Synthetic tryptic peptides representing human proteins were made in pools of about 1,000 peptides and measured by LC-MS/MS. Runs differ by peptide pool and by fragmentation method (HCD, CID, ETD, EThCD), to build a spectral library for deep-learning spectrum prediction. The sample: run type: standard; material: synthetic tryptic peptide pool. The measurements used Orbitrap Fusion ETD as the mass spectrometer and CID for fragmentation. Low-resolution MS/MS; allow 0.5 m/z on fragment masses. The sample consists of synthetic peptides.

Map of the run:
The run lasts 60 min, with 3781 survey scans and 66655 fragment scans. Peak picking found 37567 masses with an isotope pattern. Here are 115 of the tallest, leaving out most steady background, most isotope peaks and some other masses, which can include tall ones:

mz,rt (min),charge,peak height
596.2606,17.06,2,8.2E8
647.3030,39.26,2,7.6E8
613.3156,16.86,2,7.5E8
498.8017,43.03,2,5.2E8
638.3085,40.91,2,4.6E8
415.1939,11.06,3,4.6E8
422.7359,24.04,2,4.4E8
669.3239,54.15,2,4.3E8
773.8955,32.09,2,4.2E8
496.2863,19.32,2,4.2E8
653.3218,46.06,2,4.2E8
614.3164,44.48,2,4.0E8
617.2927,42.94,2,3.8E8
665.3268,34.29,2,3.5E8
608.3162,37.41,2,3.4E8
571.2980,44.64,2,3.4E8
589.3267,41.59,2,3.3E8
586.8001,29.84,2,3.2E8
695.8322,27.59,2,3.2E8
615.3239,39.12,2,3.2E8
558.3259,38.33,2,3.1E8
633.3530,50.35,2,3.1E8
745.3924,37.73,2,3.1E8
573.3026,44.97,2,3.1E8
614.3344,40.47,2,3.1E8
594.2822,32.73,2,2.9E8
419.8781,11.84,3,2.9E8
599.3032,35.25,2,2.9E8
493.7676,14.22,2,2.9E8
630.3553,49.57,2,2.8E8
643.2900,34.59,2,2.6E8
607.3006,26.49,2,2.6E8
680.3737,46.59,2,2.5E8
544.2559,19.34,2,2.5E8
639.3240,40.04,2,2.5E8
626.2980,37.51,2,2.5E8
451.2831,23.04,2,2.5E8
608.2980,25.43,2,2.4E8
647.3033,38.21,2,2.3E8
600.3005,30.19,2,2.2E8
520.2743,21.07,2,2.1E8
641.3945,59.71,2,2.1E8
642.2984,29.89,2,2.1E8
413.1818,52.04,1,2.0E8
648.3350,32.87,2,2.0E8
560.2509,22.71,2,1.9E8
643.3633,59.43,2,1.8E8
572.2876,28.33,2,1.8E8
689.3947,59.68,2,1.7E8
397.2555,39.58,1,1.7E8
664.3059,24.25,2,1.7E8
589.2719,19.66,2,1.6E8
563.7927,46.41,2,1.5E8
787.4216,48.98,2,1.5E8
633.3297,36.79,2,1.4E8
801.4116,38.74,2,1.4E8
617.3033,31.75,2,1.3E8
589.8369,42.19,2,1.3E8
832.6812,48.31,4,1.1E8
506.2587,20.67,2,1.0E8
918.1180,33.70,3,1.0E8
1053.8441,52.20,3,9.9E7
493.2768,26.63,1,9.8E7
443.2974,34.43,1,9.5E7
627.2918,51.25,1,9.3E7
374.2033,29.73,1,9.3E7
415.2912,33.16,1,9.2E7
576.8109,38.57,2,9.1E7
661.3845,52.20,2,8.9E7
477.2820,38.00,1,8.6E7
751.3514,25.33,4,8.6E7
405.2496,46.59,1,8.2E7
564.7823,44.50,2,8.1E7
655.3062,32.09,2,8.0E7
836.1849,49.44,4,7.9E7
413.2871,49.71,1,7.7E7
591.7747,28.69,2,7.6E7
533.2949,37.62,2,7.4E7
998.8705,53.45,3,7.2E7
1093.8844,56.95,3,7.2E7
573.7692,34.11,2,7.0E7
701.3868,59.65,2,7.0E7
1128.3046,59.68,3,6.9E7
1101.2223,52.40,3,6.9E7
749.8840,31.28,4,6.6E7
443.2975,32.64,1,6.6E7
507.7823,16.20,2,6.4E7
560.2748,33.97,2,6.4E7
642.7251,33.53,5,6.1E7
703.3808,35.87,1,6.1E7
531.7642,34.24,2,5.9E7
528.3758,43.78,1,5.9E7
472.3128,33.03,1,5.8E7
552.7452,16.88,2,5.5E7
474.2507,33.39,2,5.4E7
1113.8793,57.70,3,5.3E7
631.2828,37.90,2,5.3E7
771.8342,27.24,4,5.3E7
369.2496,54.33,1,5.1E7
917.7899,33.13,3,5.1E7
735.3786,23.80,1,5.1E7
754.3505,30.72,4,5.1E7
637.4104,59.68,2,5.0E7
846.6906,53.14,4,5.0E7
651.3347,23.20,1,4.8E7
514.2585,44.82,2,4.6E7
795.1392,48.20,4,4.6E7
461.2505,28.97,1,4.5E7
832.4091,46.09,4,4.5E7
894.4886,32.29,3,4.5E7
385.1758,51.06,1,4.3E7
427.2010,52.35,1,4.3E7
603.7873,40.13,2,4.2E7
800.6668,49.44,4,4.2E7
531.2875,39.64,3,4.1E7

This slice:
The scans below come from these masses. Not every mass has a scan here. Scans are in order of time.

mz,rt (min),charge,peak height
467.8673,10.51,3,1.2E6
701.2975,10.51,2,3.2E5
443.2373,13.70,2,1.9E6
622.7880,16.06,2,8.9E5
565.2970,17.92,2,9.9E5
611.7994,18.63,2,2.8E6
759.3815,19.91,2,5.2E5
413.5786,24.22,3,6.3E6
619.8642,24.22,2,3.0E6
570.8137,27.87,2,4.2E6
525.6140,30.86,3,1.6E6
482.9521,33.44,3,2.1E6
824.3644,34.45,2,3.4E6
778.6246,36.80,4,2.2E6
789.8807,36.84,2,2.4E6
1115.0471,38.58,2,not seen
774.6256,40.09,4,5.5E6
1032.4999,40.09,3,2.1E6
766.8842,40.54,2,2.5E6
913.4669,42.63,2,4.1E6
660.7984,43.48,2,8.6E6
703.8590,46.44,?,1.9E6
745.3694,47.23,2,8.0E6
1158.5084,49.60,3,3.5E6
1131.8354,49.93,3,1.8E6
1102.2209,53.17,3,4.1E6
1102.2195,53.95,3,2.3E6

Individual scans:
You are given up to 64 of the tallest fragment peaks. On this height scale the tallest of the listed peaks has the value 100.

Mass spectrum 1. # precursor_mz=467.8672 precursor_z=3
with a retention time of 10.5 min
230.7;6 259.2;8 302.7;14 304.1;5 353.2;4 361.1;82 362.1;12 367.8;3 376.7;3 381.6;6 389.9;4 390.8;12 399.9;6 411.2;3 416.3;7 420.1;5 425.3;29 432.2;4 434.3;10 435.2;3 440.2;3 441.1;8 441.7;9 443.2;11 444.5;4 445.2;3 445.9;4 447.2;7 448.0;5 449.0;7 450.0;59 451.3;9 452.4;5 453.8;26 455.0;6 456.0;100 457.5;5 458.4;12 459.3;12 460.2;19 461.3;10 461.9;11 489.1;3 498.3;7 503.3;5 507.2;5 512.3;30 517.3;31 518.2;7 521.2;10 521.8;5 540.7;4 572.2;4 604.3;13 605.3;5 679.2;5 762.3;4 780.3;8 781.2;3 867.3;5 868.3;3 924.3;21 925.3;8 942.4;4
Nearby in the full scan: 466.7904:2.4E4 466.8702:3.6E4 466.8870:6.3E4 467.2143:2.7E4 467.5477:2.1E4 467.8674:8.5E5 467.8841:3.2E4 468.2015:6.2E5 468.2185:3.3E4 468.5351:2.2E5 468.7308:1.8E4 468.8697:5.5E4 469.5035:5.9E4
Annotated peaks: 304.1 [y2], 361.1 [y3], 460.2 [y4], 517.3 [y5], 259.2 [y5++], 604.3 [y6], 302.7 [y6++], 353.2 [y7++], 942.4 [b9], 521.2 [b10++], 780.3 [b7-H2O], 390.8 [b7-H2O++], 434.3 [b8-H2O++], 924.3 [b9-H2O], 512.3 [b10-H2O++], 443.2 [b8++ or y4-NH3], 461.9 [p-H2O+++], 362.1 [y3 isotope], 518.2 [y5 isotope], 605.3 [y6 isotope], 781.2 [b7-H2O isotope], 925.3 [b9-H2O isotope]
Candidates: {"EGDHEETSGVGER": "99%"}

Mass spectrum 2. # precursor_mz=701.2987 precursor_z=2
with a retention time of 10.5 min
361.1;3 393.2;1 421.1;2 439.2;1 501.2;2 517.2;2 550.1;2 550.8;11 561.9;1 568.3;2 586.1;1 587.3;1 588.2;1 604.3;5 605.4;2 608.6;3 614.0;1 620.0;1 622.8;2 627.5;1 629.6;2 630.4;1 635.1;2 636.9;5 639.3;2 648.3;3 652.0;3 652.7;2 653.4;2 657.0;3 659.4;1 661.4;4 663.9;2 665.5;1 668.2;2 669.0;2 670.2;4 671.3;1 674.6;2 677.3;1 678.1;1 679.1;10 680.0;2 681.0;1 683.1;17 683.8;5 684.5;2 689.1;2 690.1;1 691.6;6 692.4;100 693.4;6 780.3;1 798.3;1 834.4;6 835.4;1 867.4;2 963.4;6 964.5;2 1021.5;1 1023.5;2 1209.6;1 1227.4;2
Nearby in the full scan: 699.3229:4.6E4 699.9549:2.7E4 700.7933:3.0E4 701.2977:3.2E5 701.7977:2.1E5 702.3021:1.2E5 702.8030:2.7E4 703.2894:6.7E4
Same neutral mass as scan 1, at another charge and at about the same time. Recurring here: scan 1's y3, y5 and y6.
Annotated peaks: 361.1 [y3], 517.2 [y5], 604.3 [y6], 834.4 [y8], 963.4 [y9], 550.8 [y10++], 636.9 [y12++], 568.3 [b5], 679.1 [b6-H2O], 692.4 [p-H2O++], 605.4 [y6 isotope], 680.0 [b6-H2O isotope], 835.4 [y8 isotope], 964.5 [y9 isotope]
Candidates: {"EGDHEETSGVGER": "99%"}

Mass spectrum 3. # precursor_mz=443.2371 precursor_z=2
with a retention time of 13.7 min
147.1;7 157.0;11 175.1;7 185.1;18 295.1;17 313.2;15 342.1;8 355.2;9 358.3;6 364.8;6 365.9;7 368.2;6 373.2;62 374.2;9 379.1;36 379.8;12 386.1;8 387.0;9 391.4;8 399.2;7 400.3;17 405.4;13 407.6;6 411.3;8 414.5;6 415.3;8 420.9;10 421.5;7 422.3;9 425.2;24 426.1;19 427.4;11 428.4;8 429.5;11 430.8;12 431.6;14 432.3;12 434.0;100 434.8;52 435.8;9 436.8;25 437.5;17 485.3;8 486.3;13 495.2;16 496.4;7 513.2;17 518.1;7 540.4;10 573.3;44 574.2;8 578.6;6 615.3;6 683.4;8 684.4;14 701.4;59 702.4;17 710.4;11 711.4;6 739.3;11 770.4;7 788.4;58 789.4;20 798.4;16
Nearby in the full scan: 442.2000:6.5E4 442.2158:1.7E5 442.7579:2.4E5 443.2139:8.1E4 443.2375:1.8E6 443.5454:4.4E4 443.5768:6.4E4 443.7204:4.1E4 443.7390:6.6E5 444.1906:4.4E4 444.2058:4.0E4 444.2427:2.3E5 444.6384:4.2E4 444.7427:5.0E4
Annotated peaks: 147.1 [y1], 373.2 [y3], 486.3 [y4], 573.3 [y5], 701.4 [y6], 788.4 [y7], 185.1 [b2], 313.2 [b3], 400.3 [b4], 513.2 [b5], 739.3 [b7], 683.4 [y6-H2O], 684.4 [y6-NH3], 770.4 [y7-H2O], 295.1 [b3-H2O], 495.2 [b5-H2O], 157.0 [a2], 485.3 [a5], 434.0 [p-H2O++], 374.2 [y3 isotope], 574.2 [y5 isotope], 702.4 [y6 isotope], 789.4 [y7 isotope]
Candidates: {"PSQSLPEK": "99%"}

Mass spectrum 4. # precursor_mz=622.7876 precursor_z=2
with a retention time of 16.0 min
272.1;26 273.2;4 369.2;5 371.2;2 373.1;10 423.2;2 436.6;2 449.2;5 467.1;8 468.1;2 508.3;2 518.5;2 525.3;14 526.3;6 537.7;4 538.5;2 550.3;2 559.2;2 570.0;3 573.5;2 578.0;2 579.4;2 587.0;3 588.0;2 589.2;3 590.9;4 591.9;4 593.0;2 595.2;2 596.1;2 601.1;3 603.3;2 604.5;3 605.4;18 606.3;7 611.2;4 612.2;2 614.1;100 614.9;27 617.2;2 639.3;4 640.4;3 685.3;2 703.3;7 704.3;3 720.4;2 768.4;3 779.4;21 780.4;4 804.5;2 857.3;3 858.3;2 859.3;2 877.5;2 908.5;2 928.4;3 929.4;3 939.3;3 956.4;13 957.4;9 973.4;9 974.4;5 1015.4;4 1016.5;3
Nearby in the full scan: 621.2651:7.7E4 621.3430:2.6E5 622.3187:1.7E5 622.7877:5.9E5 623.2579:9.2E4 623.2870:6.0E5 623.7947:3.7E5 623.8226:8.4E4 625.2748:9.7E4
Annotated peaks: 272.1 [y2], 371.2 [y3], 525.3 [y5], 639.3 [y6], 768.4 [y7], 928.4 [y8], 1015.4 [y9], 973.4 [b9], 589.2 [b5-NH3], 703.3 [b6-NH3], 857.3 [b8-NH3], 956.4 [b9-NH3], 449.2 [a4], 614.1 [p-H2O++], 526.3 [y5 isotope], 704.3 [b6-NH3 isotope], 858.3 [b8-NH3 isotope], 957.4 [b9-NH3 isotope], 974.4 [b9 isotope], 1016.5 [y9 isotope]
Candidates: {"QTSC[Carbamidomethyl]ENPGVPR": "99%"}

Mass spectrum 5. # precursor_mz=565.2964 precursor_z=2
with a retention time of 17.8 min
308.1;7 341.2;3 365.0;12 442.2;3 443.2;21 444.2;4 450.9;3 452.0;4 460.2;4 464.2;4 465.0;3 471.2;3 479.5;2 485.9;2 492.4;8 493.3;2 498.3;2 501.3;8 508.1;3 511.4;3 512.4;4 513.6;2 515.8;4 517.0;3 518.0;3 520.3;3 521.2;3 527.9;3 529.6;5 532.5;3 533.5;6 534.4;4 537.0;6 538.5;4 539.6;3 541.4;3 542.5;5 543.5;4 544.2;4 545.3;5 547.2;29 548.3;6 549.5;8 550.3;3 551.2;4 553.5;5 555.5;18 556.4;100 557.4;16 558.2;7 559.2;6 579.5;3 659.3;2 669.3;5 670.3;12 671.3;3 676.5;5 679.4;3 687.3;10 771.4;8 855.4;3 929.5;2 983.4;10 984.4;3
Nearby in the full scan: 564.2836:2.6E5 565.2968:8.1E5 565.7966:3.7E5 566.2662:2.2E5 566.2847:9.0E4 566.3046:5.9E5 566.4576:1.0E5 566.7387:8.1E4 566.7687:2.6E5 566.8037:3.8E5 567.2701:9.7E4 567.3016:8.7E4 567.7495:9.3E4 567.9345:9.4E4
Annotated peaks: 443.2 [y4], 670.3 [y6], 771.4 [y7], 460.2 [b5], 687.3 [b7], 855.4 [b9], 983.4 [b10], 341.2 [b4-H2O], 442.2 [b5-H2O], 669.3 [b7-H2O], 545.3 [a6], 556.4 [p-H2O++], 444.2 [y4 isotope], 671.3 [y6 isotope]
Candidates: {"GATETLNPAQK": "99%"}

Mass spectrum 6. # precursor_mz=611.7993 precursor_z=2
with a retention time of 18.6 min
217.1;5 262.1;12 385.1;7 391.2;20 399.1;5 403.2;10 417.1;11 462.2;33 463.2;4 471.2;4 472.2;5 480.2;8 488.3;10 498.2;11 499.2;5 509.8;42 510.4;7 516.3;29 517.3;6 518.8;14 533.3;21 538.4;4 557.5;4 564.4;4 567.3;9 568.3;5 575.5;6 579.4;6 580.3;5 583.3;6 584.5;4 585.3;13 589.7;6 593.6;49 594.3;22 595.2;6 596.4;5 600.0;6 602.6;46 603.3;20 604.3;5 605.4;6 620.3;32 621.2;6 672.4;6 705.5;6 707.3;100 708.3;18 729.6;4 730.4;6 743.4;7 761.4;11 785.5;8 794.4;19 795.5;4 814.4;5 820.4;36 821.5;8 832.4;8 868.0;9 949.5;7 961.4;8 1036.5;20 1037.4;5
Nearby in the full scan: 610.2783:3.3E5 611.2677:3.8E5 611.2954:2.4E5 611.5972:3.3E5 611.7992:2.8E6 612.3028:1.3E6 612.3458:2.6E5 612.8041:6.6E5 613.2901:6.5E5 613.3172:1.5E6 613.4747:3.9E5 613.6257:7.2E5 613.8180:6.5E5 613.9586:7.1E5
Annotated peaks: 262.1 [y2], 391.2 [y3], 462.2 [y4], 533.3 [y5], 620.3 [y6], 707.3 [y7], 820.4 [y8], 949.5 [y9], 1036.5 [y10], 518.8 [y10++], 403.2 [b4], 516.3 [b5], 761.4 [b8], 832.4 [b9], 961.4 [b10], 509.8 [y10-H2O++], 385.1 [b4-H2O], 498.2 [b5-H2O], 585.3 [b6-H2O], 672.4 [b7-H2O], 743.4 [b8-H2O], 814.4 [b9-H2O], 488.3 [a5], 602.6 [p-H2O++], 463.2 [y4 isotope], 517.3 [b5 isotope], 621.2 [y6 isotope], 708.3 [y7 isotope], 821.5 [y8 isotope], 1037.4 [y10 isotope]
Candidates: {"VSSEISSAAESR": "99%"}

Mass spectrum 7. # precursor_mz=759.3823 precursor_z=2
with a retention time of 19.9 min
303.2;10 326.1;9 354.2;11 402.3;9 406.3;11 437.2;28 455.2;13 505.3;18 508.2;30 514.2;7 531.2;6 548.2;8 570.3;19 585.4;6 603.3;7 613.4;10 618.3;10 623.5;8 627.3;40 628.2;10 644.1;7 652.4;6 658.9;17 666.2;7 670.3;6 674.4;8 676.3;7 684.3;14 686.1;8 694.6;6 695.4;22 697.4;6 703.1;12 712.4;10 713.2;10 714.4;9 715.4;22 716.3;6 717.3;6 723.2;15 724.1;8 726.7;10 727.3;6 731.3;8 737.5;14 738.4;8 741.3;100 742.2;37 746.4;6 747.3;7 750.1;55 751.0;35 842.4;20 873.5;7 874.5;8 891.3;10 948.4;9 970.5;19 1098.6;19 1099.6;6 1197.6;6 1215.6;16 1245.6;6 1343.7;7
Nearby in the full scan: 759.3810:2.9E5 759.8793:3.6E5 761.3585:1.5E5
Annotated peaks: 303.2 [y2], 402.3 [y3], 570.3 [y5], 627.3 [y6], 842.4 [y8], 970.5 [y9], 1098.6 [y10], 1245.6 [y11], 623.5 [y11++], 658.9 [y12++], 548.2 [b5], 676.3 [b6], 891.3 [b8], 948.4 [b9], 1215.6 [b12], 1343.7 [b13], 455.2 [y4-H2O], 531.2 [b5-NH3], 746.4 [b7-NH3], 873.5 [b8-H2O], 1197.6 [b12-H2O], 750.1 [p-H2O++], 628.2 [y6 isotope]
Candidates: {"NSAFQQSQGPAVQR": "90%"}

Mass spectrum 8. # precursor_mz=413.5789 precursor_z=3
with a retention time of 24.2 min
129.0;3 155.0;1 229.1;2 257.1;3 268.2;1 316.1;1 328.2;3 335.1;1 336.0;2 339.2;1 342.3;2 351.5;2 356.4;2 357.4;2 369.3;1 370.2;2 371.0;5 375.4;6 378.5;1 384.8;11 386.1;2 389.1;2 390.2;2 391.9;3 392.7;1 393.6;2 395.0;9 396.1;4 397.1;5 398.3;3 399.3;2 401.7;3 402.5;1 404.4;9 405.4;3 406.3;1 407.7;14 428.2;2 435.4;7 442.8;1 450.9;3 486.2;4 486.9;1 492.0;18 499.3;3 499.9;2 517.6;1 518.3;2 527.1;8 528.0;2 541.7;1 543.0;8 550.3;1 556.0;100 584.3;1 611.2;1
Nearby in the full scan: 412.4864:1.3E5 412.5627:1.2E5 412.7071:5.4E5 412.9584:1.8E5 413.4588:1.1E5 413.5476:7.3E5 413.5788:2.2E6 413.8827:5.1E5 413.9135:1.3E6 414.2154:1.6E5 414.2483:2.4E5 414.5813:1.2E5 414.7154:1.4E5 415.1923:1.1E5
Annotated peaks: 435.4 [y8++], 492.0 [y9++], 556.0 [y11++], 395.0 [y12+++], 129.0 [b2], 257.1 [b4], 370.2 [b5], 499.3 [b6], 229.1 [a4], 407.7 [p-H2O+++]
Candidates: {"GAGALERGVAPIK": "99%"}

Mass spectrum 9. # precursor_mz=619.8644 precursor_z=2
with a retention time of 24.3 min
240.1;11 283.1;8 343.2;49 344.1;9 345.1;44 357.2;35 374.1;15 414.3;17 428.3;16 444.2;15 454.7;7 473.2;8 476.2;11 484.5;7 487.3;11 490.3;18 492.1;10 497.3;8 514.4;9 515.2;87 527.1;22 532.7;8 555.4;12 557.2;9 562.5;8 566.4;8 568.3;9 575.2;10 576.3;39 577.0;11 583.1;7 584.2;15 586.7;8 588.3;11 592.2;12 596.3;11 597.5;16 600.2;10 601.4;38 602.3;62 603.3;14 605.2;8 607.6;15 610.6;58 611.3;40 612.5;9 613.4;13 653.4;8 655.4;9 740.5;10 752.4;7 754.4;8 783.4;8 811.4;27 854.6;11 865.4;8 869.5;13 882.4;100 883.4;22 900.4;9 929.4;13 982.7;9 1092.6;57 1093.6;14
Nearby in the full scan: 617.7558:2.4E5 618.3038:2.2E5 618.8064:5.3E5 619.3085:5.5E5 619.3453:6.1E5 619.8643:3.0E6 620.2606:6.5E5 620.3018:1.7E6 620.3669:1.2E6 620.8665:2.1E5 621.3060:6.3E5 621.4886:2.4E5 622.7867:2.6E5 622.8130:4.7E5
Annotated peaks: 357.2 [y3], 428.3 [y4], 740.5 [y7], 869.5 [y8], 982.7 [y9], 655.4 [b7], 811.4 [b9], 882.4 [b10], 1092.6 [b12], 566.4 [y6-H2O], 865.4 [b10-NH3], 783.4 [a9], 610.6 [p-H2O++], 883.4 [b10 isotope]
Candidates: {"GAGALERGVAPIK": "99%"}

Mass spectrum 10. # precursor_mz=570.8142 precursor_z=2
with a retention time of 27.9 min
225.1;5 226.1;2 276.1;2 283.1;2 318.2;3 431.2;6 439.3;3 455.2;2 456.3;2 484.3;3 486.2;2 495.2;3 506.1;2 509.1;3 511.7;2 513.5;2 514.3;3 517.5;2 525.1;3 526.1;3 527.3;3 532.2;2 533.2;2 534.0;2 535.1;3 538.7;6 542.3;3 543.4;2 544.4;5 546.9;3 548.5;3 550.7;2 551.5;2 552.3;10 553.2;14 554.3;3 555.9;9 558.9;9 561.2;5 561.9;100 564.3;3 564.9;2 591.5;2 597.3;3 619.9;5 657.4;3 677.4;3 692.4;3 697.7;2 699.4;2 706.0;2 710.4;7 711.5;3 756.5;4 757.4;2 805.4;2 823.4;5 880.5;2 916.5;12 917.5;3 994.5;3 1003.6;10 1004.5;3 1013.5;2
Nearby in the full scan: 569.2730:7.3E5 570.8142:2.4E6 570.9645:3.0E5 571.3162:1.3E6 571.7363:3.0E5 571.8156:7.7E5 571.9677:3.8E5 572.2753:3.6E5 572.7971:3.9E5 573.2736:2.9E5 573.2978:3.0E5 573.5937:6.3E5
Annotated peaks: 318.2 [y3], 431.2 [y4], 544.4 [y5], 657.4 [y6], 756.5 [y7], 916.5 [y8], 1003.6 [y9], 225.1 [b2], 484.3 [b4], 597.3 [b5], 710.4 [b6], 823.4 [b7], 880.5 [b8], 994.5 [b9], 692.4 [b6-H2O], 805.4 [b7-H2O], 561.9 [p-H2O++], 711.5 [b6 isotope], 757.4 [y7 isotope], 917.5 [y8 isotope], 1004.5 [y9 isotope]
Candidates: {"HSC[Carbamidomethyl]VLILGNK": "99%"}

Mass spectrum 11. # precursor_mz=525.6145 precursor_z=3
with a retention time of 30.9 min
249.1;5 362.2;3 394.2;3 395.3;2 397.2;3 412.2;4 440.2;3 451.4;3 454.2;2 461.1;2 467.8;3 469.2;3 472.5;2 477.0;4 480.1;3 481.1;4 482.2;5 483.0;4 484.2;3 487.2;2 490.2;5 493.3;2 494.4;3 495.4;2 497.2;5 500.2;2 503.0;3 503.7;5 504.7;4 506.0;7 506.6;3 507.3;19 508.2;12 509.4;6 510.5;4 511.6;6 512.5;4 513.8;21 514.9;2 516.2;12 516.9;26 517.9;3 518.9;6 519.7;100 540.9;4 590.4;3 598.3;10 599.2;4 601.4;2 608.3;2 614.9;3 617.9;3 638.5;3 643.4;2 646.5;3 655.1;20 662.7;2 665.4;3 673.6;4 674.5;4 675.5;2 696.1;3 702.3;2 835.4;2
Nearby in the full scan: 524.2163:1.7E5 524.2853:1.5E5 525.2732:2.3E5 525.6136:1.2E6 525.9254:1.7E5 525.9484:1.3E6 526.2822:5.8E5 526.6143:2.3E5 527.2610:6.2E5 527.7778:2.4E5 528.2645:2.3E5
Annotated peaks: 638.5 [y5], 598.3 [y10++], 655.1 [y11++], 608.3 [b5], 507.3 [y4-H2O], 516.9 [b9-H2O++], 519.7 [p-H2O+++]
Candidates: {"EHLDLSQNLLQHK": "99%"}

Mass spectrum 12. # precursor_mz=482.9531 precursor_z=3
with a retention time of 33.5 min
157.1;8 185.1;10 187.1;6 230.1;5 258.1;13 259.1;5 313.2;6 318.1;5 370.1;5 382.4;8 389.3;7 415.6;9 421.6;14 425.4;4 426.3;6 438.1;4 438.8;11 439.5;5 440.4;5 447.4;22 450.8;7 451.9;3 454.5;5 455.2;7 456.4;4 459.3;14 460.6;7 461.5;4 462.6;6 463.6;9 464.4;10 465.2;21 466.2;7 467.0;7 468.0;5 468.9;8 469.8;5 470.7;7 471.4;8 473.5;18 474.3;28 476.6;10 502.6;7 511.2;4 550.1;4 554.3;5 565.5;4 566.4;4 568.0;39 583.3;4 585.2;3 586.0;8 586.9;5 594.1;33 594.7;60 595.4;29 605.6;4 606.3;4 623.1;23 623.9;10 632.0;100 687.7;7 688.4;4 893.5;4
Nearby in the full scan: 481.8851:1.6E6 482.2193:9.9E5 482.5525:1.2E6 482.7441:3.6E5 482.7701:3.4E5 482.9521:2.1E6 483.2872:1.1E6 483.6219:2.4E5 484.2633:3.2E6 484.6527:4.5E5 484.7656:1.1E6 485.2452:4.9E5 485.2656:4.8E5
Annotated peaks: 893.5 [y8], 447.4 [y8++], 568.0 [y10++], 632.0 [y11++], 421.6 [y11+++], 185.1 [b2], 313.2 [b3], 426.3 [b4], 554.3 [b5], 594.7 [b11++]
Candidates: {"ALQLQPQASLHLK": "99%"}

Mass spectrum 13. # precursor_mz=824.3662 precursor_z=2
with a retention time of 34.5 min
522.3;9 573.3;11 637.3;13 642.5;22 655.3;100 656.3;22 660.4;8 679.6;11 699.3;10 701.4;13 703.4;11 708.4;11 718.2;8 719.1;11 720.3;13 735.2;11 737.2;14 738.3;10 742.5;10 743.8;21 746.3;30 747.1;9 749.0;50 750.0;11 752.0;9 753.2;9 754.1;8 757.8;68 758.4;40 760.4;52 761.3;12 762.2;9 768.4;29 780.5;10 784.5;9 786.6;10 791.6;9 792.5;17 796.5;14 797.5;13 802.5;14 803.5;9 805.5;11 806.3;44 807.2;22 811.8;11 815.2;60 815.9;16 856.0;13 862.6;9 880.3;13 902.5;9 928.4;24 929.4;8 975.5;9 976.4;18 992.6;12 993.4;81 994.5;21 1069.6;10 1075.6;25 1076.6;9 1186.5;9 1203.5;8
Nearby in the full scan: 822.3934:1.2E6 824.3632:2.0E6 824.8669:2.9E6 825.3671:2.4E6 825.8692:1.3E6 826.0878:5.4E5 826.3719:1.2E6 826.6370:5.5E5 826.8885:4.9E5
Annotated peaks: 655.3 [y6], 768.4 [y7], 928.4 [y8], 1075.6 [y9], 1203.5 [y10], 746.3 [y12++], 573.3 [b5], 720.3 [b6], 880.3 [b7], 993.4 [b8], 757.8 [b13++], 637.3 [y6-H2O], 1186.5 [y10-NH3], 703.4 [b6-NH3], 975.5 [b8-H2O], 976.4 [b8-NH3], 815.2 [p-H2O++], 656.3 [y6 isotope], 929.4 [y8 isotope], 994.5 [b8 isotope], 1076.6 [y9 isotope]
Candidates: {"GVC[Carbamidomethyl]QQFC[Carbamidomethyl]LPSHTVD": "99%"}

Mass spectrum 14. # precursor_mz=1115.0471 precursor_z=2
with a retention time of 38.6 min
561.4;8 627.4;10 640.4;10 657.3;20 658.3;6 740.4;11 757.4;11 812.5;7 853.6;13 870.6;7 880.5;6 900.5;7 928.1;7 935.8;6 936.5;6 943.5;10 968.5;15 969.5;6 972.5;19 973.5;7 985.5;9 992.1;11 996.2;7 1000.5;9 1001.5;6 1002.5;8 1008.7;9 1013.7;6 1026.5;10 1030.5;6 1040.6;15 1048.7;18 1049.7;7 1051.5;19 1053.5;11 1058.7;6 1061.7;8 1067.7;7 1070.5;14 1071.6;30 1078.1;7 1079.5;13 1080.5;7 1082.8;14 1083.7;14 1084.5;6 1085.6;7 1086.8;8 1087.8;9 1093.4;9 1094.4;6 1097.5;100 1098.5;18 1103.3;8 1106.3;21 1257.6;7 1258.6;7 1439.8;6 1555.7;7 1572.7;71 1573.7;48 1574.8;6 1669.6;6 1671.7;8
Annotated peaks: 561.4 [y4], 972.5 [y8], 1572.7 [y13], 1671.7 [y14], 900.5 [y15++], 657.3 [b6], 1097.5 [b10], 1257.6 [b11], 992.1 [b17++], 1048.7 [b18++], 1555.7 [y13-NH3], 640.4 [b6-NH3], 1079.5 [b10-H2O], 968.5 [a9], 1106.3 [p-H2O++], 658.3 [b6 isotope], 973.5 [y8 isotope], 1098.5 [b10 isotope], 1258.6 [b11 isotope], 1573.7 [y13 isotope]
Candidates: {"MVQAQVPNQTC[Carbamidomethyl]PNTVWKID": "99%"}

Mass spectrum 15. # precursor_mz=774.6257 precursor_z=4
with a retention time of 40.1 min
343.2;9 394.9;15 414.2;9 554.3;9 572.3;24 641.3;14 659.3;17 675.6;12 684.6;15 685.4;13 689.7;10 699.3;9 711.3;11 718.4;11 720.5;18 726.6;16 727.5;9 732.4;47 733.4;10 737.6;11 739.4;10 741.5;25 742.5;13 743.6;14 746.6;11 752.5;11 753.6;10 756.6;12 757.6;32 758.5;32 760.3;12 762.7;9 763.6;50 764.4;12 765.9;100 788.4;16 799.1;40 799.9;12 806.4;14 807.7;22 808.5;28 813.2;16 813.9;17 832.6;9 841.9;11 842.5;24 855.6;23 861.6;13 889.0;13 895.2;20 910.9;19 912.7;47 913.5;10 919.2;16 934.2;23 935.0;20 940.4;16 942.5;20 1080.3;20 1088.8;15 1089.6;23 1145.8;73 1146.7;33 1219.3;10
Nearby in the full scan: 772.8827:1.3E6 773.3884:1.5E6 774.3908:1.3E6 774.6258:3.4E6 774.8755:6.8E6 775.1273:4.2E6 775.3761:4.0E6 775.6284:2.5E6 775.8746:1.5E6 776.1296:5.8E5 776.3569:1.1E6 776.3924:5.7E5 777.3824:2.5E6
Annotated peaks: 343.2 [y3], 414.2 [y4], 572.3 [y6], 659.3 [y7], 806.4 [y8], 741.5 [b13++], 1145.8 [b22++], 1219.3 [b23++], 641.3 [y7-H2O], 788.4 [y8-H2O], 799.1 [y17-H2O++], 711.3 [b6-NH3], 554.3 [y6-H2O or b9-H2O++]
Candidates: {"NYAFTMHYPAATLAGAQSHGSIFSGTAAPR": "90%"}

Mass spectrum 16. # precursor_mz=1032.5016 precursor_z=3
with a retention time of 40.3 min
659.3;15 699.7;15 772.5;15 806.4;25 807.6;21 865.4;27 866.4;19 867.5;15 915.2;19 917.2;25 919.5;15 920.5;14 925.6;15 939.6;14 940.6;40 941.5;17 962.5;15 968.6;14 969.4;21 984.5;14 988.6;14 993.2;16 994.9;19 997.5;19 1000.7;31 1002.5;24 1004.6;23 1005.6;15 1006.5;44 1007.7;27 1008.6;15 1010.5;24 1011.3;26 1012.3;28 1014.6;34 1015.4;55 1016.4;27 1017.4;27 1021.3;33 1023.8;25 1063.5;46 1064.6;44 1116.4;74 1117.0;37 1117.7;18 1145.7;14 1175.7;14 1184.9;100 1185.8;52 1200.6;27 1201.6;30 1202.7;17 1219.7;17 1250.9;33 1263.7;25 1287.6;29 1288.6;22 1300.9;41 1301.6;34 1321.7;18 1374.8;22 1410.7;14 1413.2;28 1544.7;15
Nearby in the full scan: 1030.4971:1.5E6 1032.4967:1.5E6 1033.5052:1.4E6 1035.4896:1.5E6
Same neutral mass as scan 15, in a different charge state and at about the same time. The peaks in common include scan 15's b22++, y7 and y8.
Annotated peaks: 659.3 [y7], 806.4 [y8], 919.5 [y9], 1006.5 [y10], 1063.5 [y11], 1200.6 [y12], 1287.6 [y13], 772.5 [y16++], 915.2 [y19++], 1116.4 [y23++], 1184.9 [y24++], 1300.9 [y26++], 865.4 [b7], 1145.7 [b22++], 988.6 [y10-H2O], 866.4 [b7 isotope], 1288.6 [y13 isotope]
Candidates: {"NYAFTMHYPAATLAGAQSHGSIFSGTAAPR": "90%"}

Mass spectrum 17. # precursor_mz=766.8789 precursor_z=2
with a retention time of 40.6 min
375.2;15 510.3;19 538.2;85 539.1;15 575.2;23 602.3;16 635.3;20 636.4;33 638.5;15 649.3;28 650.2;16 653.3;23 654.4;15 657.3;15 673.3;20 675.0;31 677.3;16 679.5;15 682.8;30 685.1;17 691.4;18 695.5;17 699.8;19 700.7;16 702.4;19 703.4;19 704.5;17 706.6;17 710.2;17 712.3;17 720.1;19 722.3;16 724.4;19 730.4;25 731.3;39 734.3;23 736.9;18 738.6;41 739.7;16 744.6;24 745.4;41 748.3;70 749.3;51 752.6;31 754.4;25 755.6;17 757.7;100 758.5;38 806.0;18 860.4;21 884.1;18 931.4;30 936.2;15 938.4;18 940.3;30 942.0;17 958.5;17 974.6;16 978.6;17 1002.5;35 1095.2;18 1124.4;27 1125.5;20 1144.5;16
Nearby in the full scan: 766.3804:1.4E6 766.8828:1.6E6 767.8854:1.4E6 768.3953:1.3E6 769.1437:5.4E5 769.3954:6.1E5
Annotated peaks: 575.2 [y4], 745.4 [y6], 860.4 [y7], 931.4 [y8], 1002.5 [y9], 738.6 [y13++], 602.3 [b6], 673.3 [b7], 958.5 [b10], 1144.5 [b11], 757.7 [p-H2O++]
Candidates: {"GLC[Carbamidomethyl]SLAADGIWNQK": "98%"}

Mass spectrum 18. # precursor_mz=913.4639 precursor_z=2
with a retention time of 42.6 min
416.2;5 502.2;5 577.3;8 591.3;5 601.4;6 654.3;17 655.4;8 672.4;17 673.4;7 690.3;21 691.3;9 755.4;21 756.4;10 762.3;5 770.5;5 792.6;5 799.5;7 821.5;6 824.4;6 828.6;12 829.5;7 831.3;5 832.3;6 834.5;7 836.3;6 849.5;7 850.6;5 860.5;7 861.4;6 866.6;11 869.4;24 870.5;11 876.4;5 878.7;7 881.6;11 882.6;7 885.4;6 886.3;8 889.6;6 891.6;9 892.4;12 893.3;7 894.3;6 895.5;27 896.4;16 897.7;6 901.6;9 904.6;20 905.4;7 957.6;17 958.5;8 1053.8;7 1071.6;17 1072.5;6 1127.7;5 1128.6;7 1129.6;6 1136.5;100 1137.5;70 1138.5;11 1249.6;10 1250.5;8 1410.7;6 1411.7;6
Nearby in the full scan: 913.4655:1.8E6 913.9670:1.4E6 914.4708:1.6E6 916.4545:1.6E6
Annotated peaks: 416.2 [y3], 755.4 [y6], 869.4 [y7], 1136.5 [y10], 1249.6 [y11], 828.6 [y15++], 577.3 [b6], 690.3 [b7], 957.6 [b10], 1071.6 [b11], 1410.7 [b14], 672.4 [b7-H2O], 904.6 [p-H2O++], 691.3 [b7 isotope], 756.4 [y6 isotope], 870.5 [y7 isotope], 958.5 [b10 isotope], 1072.5 [b11 isotope], 1137.5 [y10 isotope], 1250.5 [y11 isotope], 1411.7 [b14 isotope]
Candidates: {"AVASTFIPGLNPQNPHY": "90%"}

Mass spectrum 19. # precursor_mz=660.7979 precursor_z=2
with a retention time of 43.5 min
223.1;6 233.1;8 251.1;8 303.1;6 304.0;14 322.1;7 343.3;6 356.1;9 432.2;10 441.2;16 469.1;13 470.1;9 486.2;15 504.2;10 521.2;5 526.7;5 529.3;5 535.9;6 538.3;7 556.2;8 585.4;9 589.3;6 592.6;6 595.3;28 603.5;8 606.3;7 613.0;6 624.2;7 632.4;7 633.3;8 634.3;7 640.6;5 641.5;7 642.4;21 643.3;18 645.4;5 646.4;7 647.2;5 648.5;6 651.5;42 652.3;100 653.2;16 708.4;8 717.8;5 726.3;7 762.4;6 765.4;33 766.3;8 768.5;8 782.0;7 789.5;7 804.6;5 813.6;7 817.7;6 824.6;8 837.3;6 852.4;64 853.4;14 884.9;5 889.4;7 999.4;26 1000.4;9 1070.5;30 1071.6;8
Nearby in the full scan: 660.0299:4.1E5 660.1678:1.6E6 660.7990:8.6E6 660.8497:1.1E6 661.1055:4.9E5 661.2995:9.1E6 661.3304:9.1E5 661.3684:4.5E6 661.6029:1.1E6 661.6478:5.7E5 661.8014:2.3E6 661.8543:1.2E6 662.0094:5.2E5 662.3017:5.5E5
Annotated peaks: 303.1 [y2], 432.2 [y3], 595.3 [y4], 652.3 [y5], 765.4 [y6], 852.4 [y7], 999.4 [y8], 1070.5 [y9], 535.9 [y9++], 251.1 [b2], 322.1 [b3], 469.1 [b4], 556.2 [b5], 726.3 [b7], 889.4 [b8], 233.1 [b2-H2O], 304.0 [b3-H2O], 538.3 [b5-H2O], 708.4 [b7-H2O], 223.1 [a2], 441.2 [a4], 651.5 [p-H2O++], 653.2 [y5 isotope], 766.3 [y6 isotope], 853.4 [y7 isotope], 1071.6 [y9 isotope]
Candidates: {"YSAFSLGYEFH": "99%"}

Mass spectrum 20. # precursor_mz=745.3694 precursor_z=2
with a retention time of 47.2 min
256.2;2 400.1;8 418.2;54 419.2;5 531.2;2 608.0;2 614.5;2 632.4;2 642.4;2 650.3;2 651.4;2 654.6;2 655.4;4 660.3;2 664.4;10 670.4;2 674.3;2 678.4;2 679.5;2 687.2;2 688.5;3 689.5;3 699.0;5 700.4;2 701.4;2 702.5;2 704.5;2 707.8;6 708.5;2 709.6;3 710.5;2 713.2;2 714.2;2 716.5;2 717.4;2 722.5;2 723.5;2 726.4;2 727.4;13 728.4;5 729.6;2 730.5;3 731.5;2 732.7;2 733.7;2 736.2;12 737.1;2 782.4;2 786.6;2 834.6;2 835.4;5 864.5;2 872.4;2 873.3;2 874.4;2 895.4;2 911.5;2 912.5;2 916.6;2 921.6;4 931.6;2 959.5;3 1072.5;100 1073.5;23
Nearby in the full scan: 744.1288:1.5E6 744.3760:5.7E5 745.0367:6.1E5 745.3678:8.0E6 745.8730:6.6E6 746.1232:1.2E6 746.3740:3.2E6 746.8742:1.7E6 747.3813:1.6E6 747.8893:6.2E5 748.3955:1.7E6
Annotated peaks: 418.2 [y5], 678.4 [y7], 959.5 [b8], 1072.5 [b9], 664.4 [b12++], 400.1 [y5-H2O], 736.2 [p-H2O++], 1073.5 [b9 isotope]
Candidates: {"FLGELHDFIPGTSG": "90%"}

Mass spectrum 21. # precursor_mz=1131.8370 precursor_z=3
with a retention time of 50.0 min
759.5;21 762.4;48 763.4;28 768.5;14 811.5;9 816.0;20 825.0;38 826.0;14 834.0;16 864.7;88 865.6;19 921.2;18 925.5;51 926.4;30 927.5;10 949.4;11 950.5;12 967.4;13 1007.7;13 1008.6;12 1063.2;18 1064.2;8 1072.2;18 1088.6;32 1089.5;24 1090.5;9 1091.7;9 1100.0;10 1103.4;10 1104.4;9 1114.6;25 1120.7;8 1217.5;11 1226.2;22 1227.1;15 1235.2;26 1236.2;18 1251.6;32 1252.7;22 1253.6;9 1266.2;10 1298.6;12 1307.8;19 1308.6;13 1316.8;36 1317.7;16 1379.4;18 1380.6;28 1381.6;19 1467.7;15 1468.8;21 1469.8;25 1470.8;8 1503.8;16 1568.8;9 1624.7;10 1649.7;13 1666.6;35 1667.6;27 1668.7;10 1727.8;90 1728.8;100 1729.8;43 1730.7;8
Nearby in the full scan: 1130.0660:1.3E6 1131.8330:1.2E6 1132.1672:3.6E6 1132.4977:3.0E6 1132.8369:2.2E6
Annotated peaks: 762.4 [y6], 925.5 [y7], 1088.6 [y8], 1251.6 [y9], 1380.6 [y10], 1467.7 [y11], 816.0 [y12++], 1727.8 [y13], 864.7 [y13++], 921.2 [y14++], 1103.4 [b10], 1379.4 [b12], 1666.6 [b15], 834.0 [b15++], 1072.2 [b19++], 1235.2 [b21++], 1316.8 [b22++], 825.0 [b15-H2O++], 1007.7 [b18++ or y16++], 763.4 [y6 isotope], 926.4 [y7 isotope], 1089.5 [y8 isotope], 1252.7 [y9 isotope], 1381.6 [y10 isotope], 1667.6 [b15 isotope], 1728.8 [y13 isotope]
Candidates: {"ASQHC[Carbamidomethyl]GSEMDYLSSLPYSEYYYPIYEIK": "90%"}

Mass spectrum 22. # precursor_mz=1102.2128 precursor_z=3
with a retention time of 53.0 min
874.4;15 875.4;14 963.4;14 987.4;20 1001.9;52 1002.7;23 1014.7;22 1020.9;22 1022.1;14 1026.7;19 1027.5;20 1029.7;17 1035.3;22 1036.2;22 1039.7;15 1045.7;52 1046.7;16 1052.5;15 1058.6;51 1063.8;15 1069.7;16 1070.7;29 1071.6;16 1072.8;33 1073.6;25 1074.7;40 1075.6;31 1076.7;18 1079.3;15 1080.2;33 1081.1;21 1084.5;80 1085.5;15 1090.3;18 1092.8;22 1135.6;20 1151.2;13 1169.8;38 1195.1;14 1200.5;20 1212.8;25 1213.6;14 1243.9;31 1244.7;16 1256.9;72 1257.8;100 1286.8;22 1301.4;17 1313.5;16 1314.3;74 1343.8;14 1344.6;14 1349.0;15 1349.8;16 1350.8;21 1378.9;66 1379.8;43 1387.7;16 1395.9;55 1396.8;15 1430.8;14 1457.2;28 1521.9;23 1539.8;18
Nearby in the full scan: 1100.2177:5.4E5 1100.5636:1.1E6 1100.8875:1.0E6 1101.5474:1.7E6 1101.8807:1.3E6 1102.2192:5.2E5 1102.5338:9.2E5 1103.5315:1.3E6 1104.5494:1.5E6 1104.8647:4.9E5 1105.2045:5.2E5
Annotated peaks: 874.4 [y8], 987.4 [y9], 1074.7 [y10], 1001.9 [y18++], 1080.2 [y20++], 1200.5 [y22++], 1257.8 [y23++], 1350.8 [y24++], 1457.2 [y27++], 1521.9 [y28++], 1075.6 [y10 isotope]
Candidates: {"VYEGVGWNIQGVHTQ[Deamidated]GYNNISLGFAFFGTK": "25%", "VYEGVGWNIQGVHTQGYN[Deamidated]NISLGFAFFGTK": "20%", "VYEGVGWNIQGVHTQGYNNISLGFAFFGTK with an M+1 precursor": "15%", "VYEGVGWNIQGVHTQGYNN[Deamidated]ISLGFAFFGTK": "10%"}

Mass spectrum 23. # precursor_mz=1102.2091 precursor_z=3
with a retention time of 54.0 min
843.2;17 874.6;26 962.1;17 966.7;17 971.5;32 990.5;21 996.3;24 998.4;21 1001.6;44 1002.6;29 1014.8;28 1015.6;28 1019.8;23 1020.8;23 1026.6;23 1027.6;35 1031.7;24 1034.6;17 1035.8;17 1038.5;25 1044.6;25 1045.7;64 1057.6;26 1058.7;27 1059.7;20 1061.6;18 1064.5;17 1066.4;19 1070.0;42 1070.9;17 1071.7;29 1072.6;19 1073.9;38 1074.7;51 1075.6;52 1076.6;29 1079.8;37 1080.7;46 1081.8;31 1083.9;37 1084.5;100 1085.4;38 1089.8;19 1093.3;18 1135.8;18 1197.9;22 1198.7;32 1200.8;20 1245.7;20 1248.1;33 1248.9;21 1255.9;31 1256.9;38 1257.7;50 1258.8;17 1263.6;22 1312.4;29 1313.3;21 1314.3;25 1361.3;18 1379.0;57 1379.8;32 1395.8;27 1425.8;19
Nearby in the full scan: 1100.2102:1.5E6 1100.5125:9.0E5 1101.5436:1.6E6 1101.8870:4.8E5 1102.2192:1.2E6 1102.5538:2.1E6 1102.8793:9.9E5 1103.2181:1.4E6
Annotated peaks: 874.6 [y8], 1074.7 [y10], 1001.6 [y18++], 1079.8 [y20++], 1200.8 [y22++], 1257.7 [y23++], 1379.0 [y25++]
Candidates: {"VYEGVGWNIQ[Deamidated]GVHTQGYNNISLGFAFFGTK": "25%", "VYEGVGWNIQGVHTQ[Deamidated]GYNNISLGFAFFGTK": "20%", "VYEGVGWNIQGVHTQGYN[Deamidated]NISLGFAFFGTK": "15%", "VYEGVGWNIQGVHTQGYNN[Deamidated]ISLGFAFFGTK": "10%"}
The doubt is over which residue is modified.

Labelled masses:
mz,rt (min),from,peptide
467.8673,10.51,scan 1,EGDHEETSGVGER
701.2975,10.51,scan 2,EGDHEETSGVGER
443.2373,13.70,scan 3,PSQSLPEK
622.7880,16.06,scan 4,QTSC[Carbamidomethyl]ENPGVPR
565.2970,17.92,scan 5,GATETLNPAQK
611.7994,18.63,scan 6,VSSEISSAAESR
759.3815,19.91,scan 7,NSAFQQSQGPAVQR
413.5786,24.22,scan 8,GAGALERGVAPIK
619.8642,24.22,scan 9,GAGALERGVAPIK
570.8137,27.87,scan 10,HSC[Carbamidomethyl]VLILGNK
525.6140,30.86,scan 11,EHLDLSQNLLQHK
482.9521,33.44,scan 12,ALQLQPQASLHLK
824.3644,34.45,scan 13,GVC[Carbamidomethyl]QQFC[Carbamidomethyl]LPSHTVD
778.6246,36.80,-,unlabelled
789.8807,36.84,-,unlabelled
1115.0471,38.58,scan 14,MVQAQVPNQTC[Carbamidomethyl]PNTVWKID
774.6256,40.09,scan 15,NYAFTMHYPAATLAGAQSHGSIFSGTAAPR
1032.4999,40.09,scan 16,NYAFTMHYPAATLAGAQSHGSIFSGTAAPR
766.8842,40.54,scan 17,GLC[Carbamidomethyl]SLAADGIWNQK
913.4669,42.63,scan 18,AVASTFIPGLNPQNPHY
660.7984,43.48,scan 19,YSAFSLGYEFH
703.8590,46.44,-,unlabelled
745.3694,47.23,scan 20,FLGELHDFIPGTSG
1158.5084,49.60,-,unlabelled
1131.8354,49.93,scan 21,ASQHC[Carbamidomethyl]GSEMDYLSSLPYSEYYYPIYEIK
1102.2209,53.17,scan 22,VYEGVGWNIQGVHTQ[Deamidated]GYNNISLGFAFFGTK (only a guess)
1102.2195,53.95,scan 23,VYEGVGWNIQ[Deamidated]GVHTQGYNNISLGFAFFGTK (only a guess)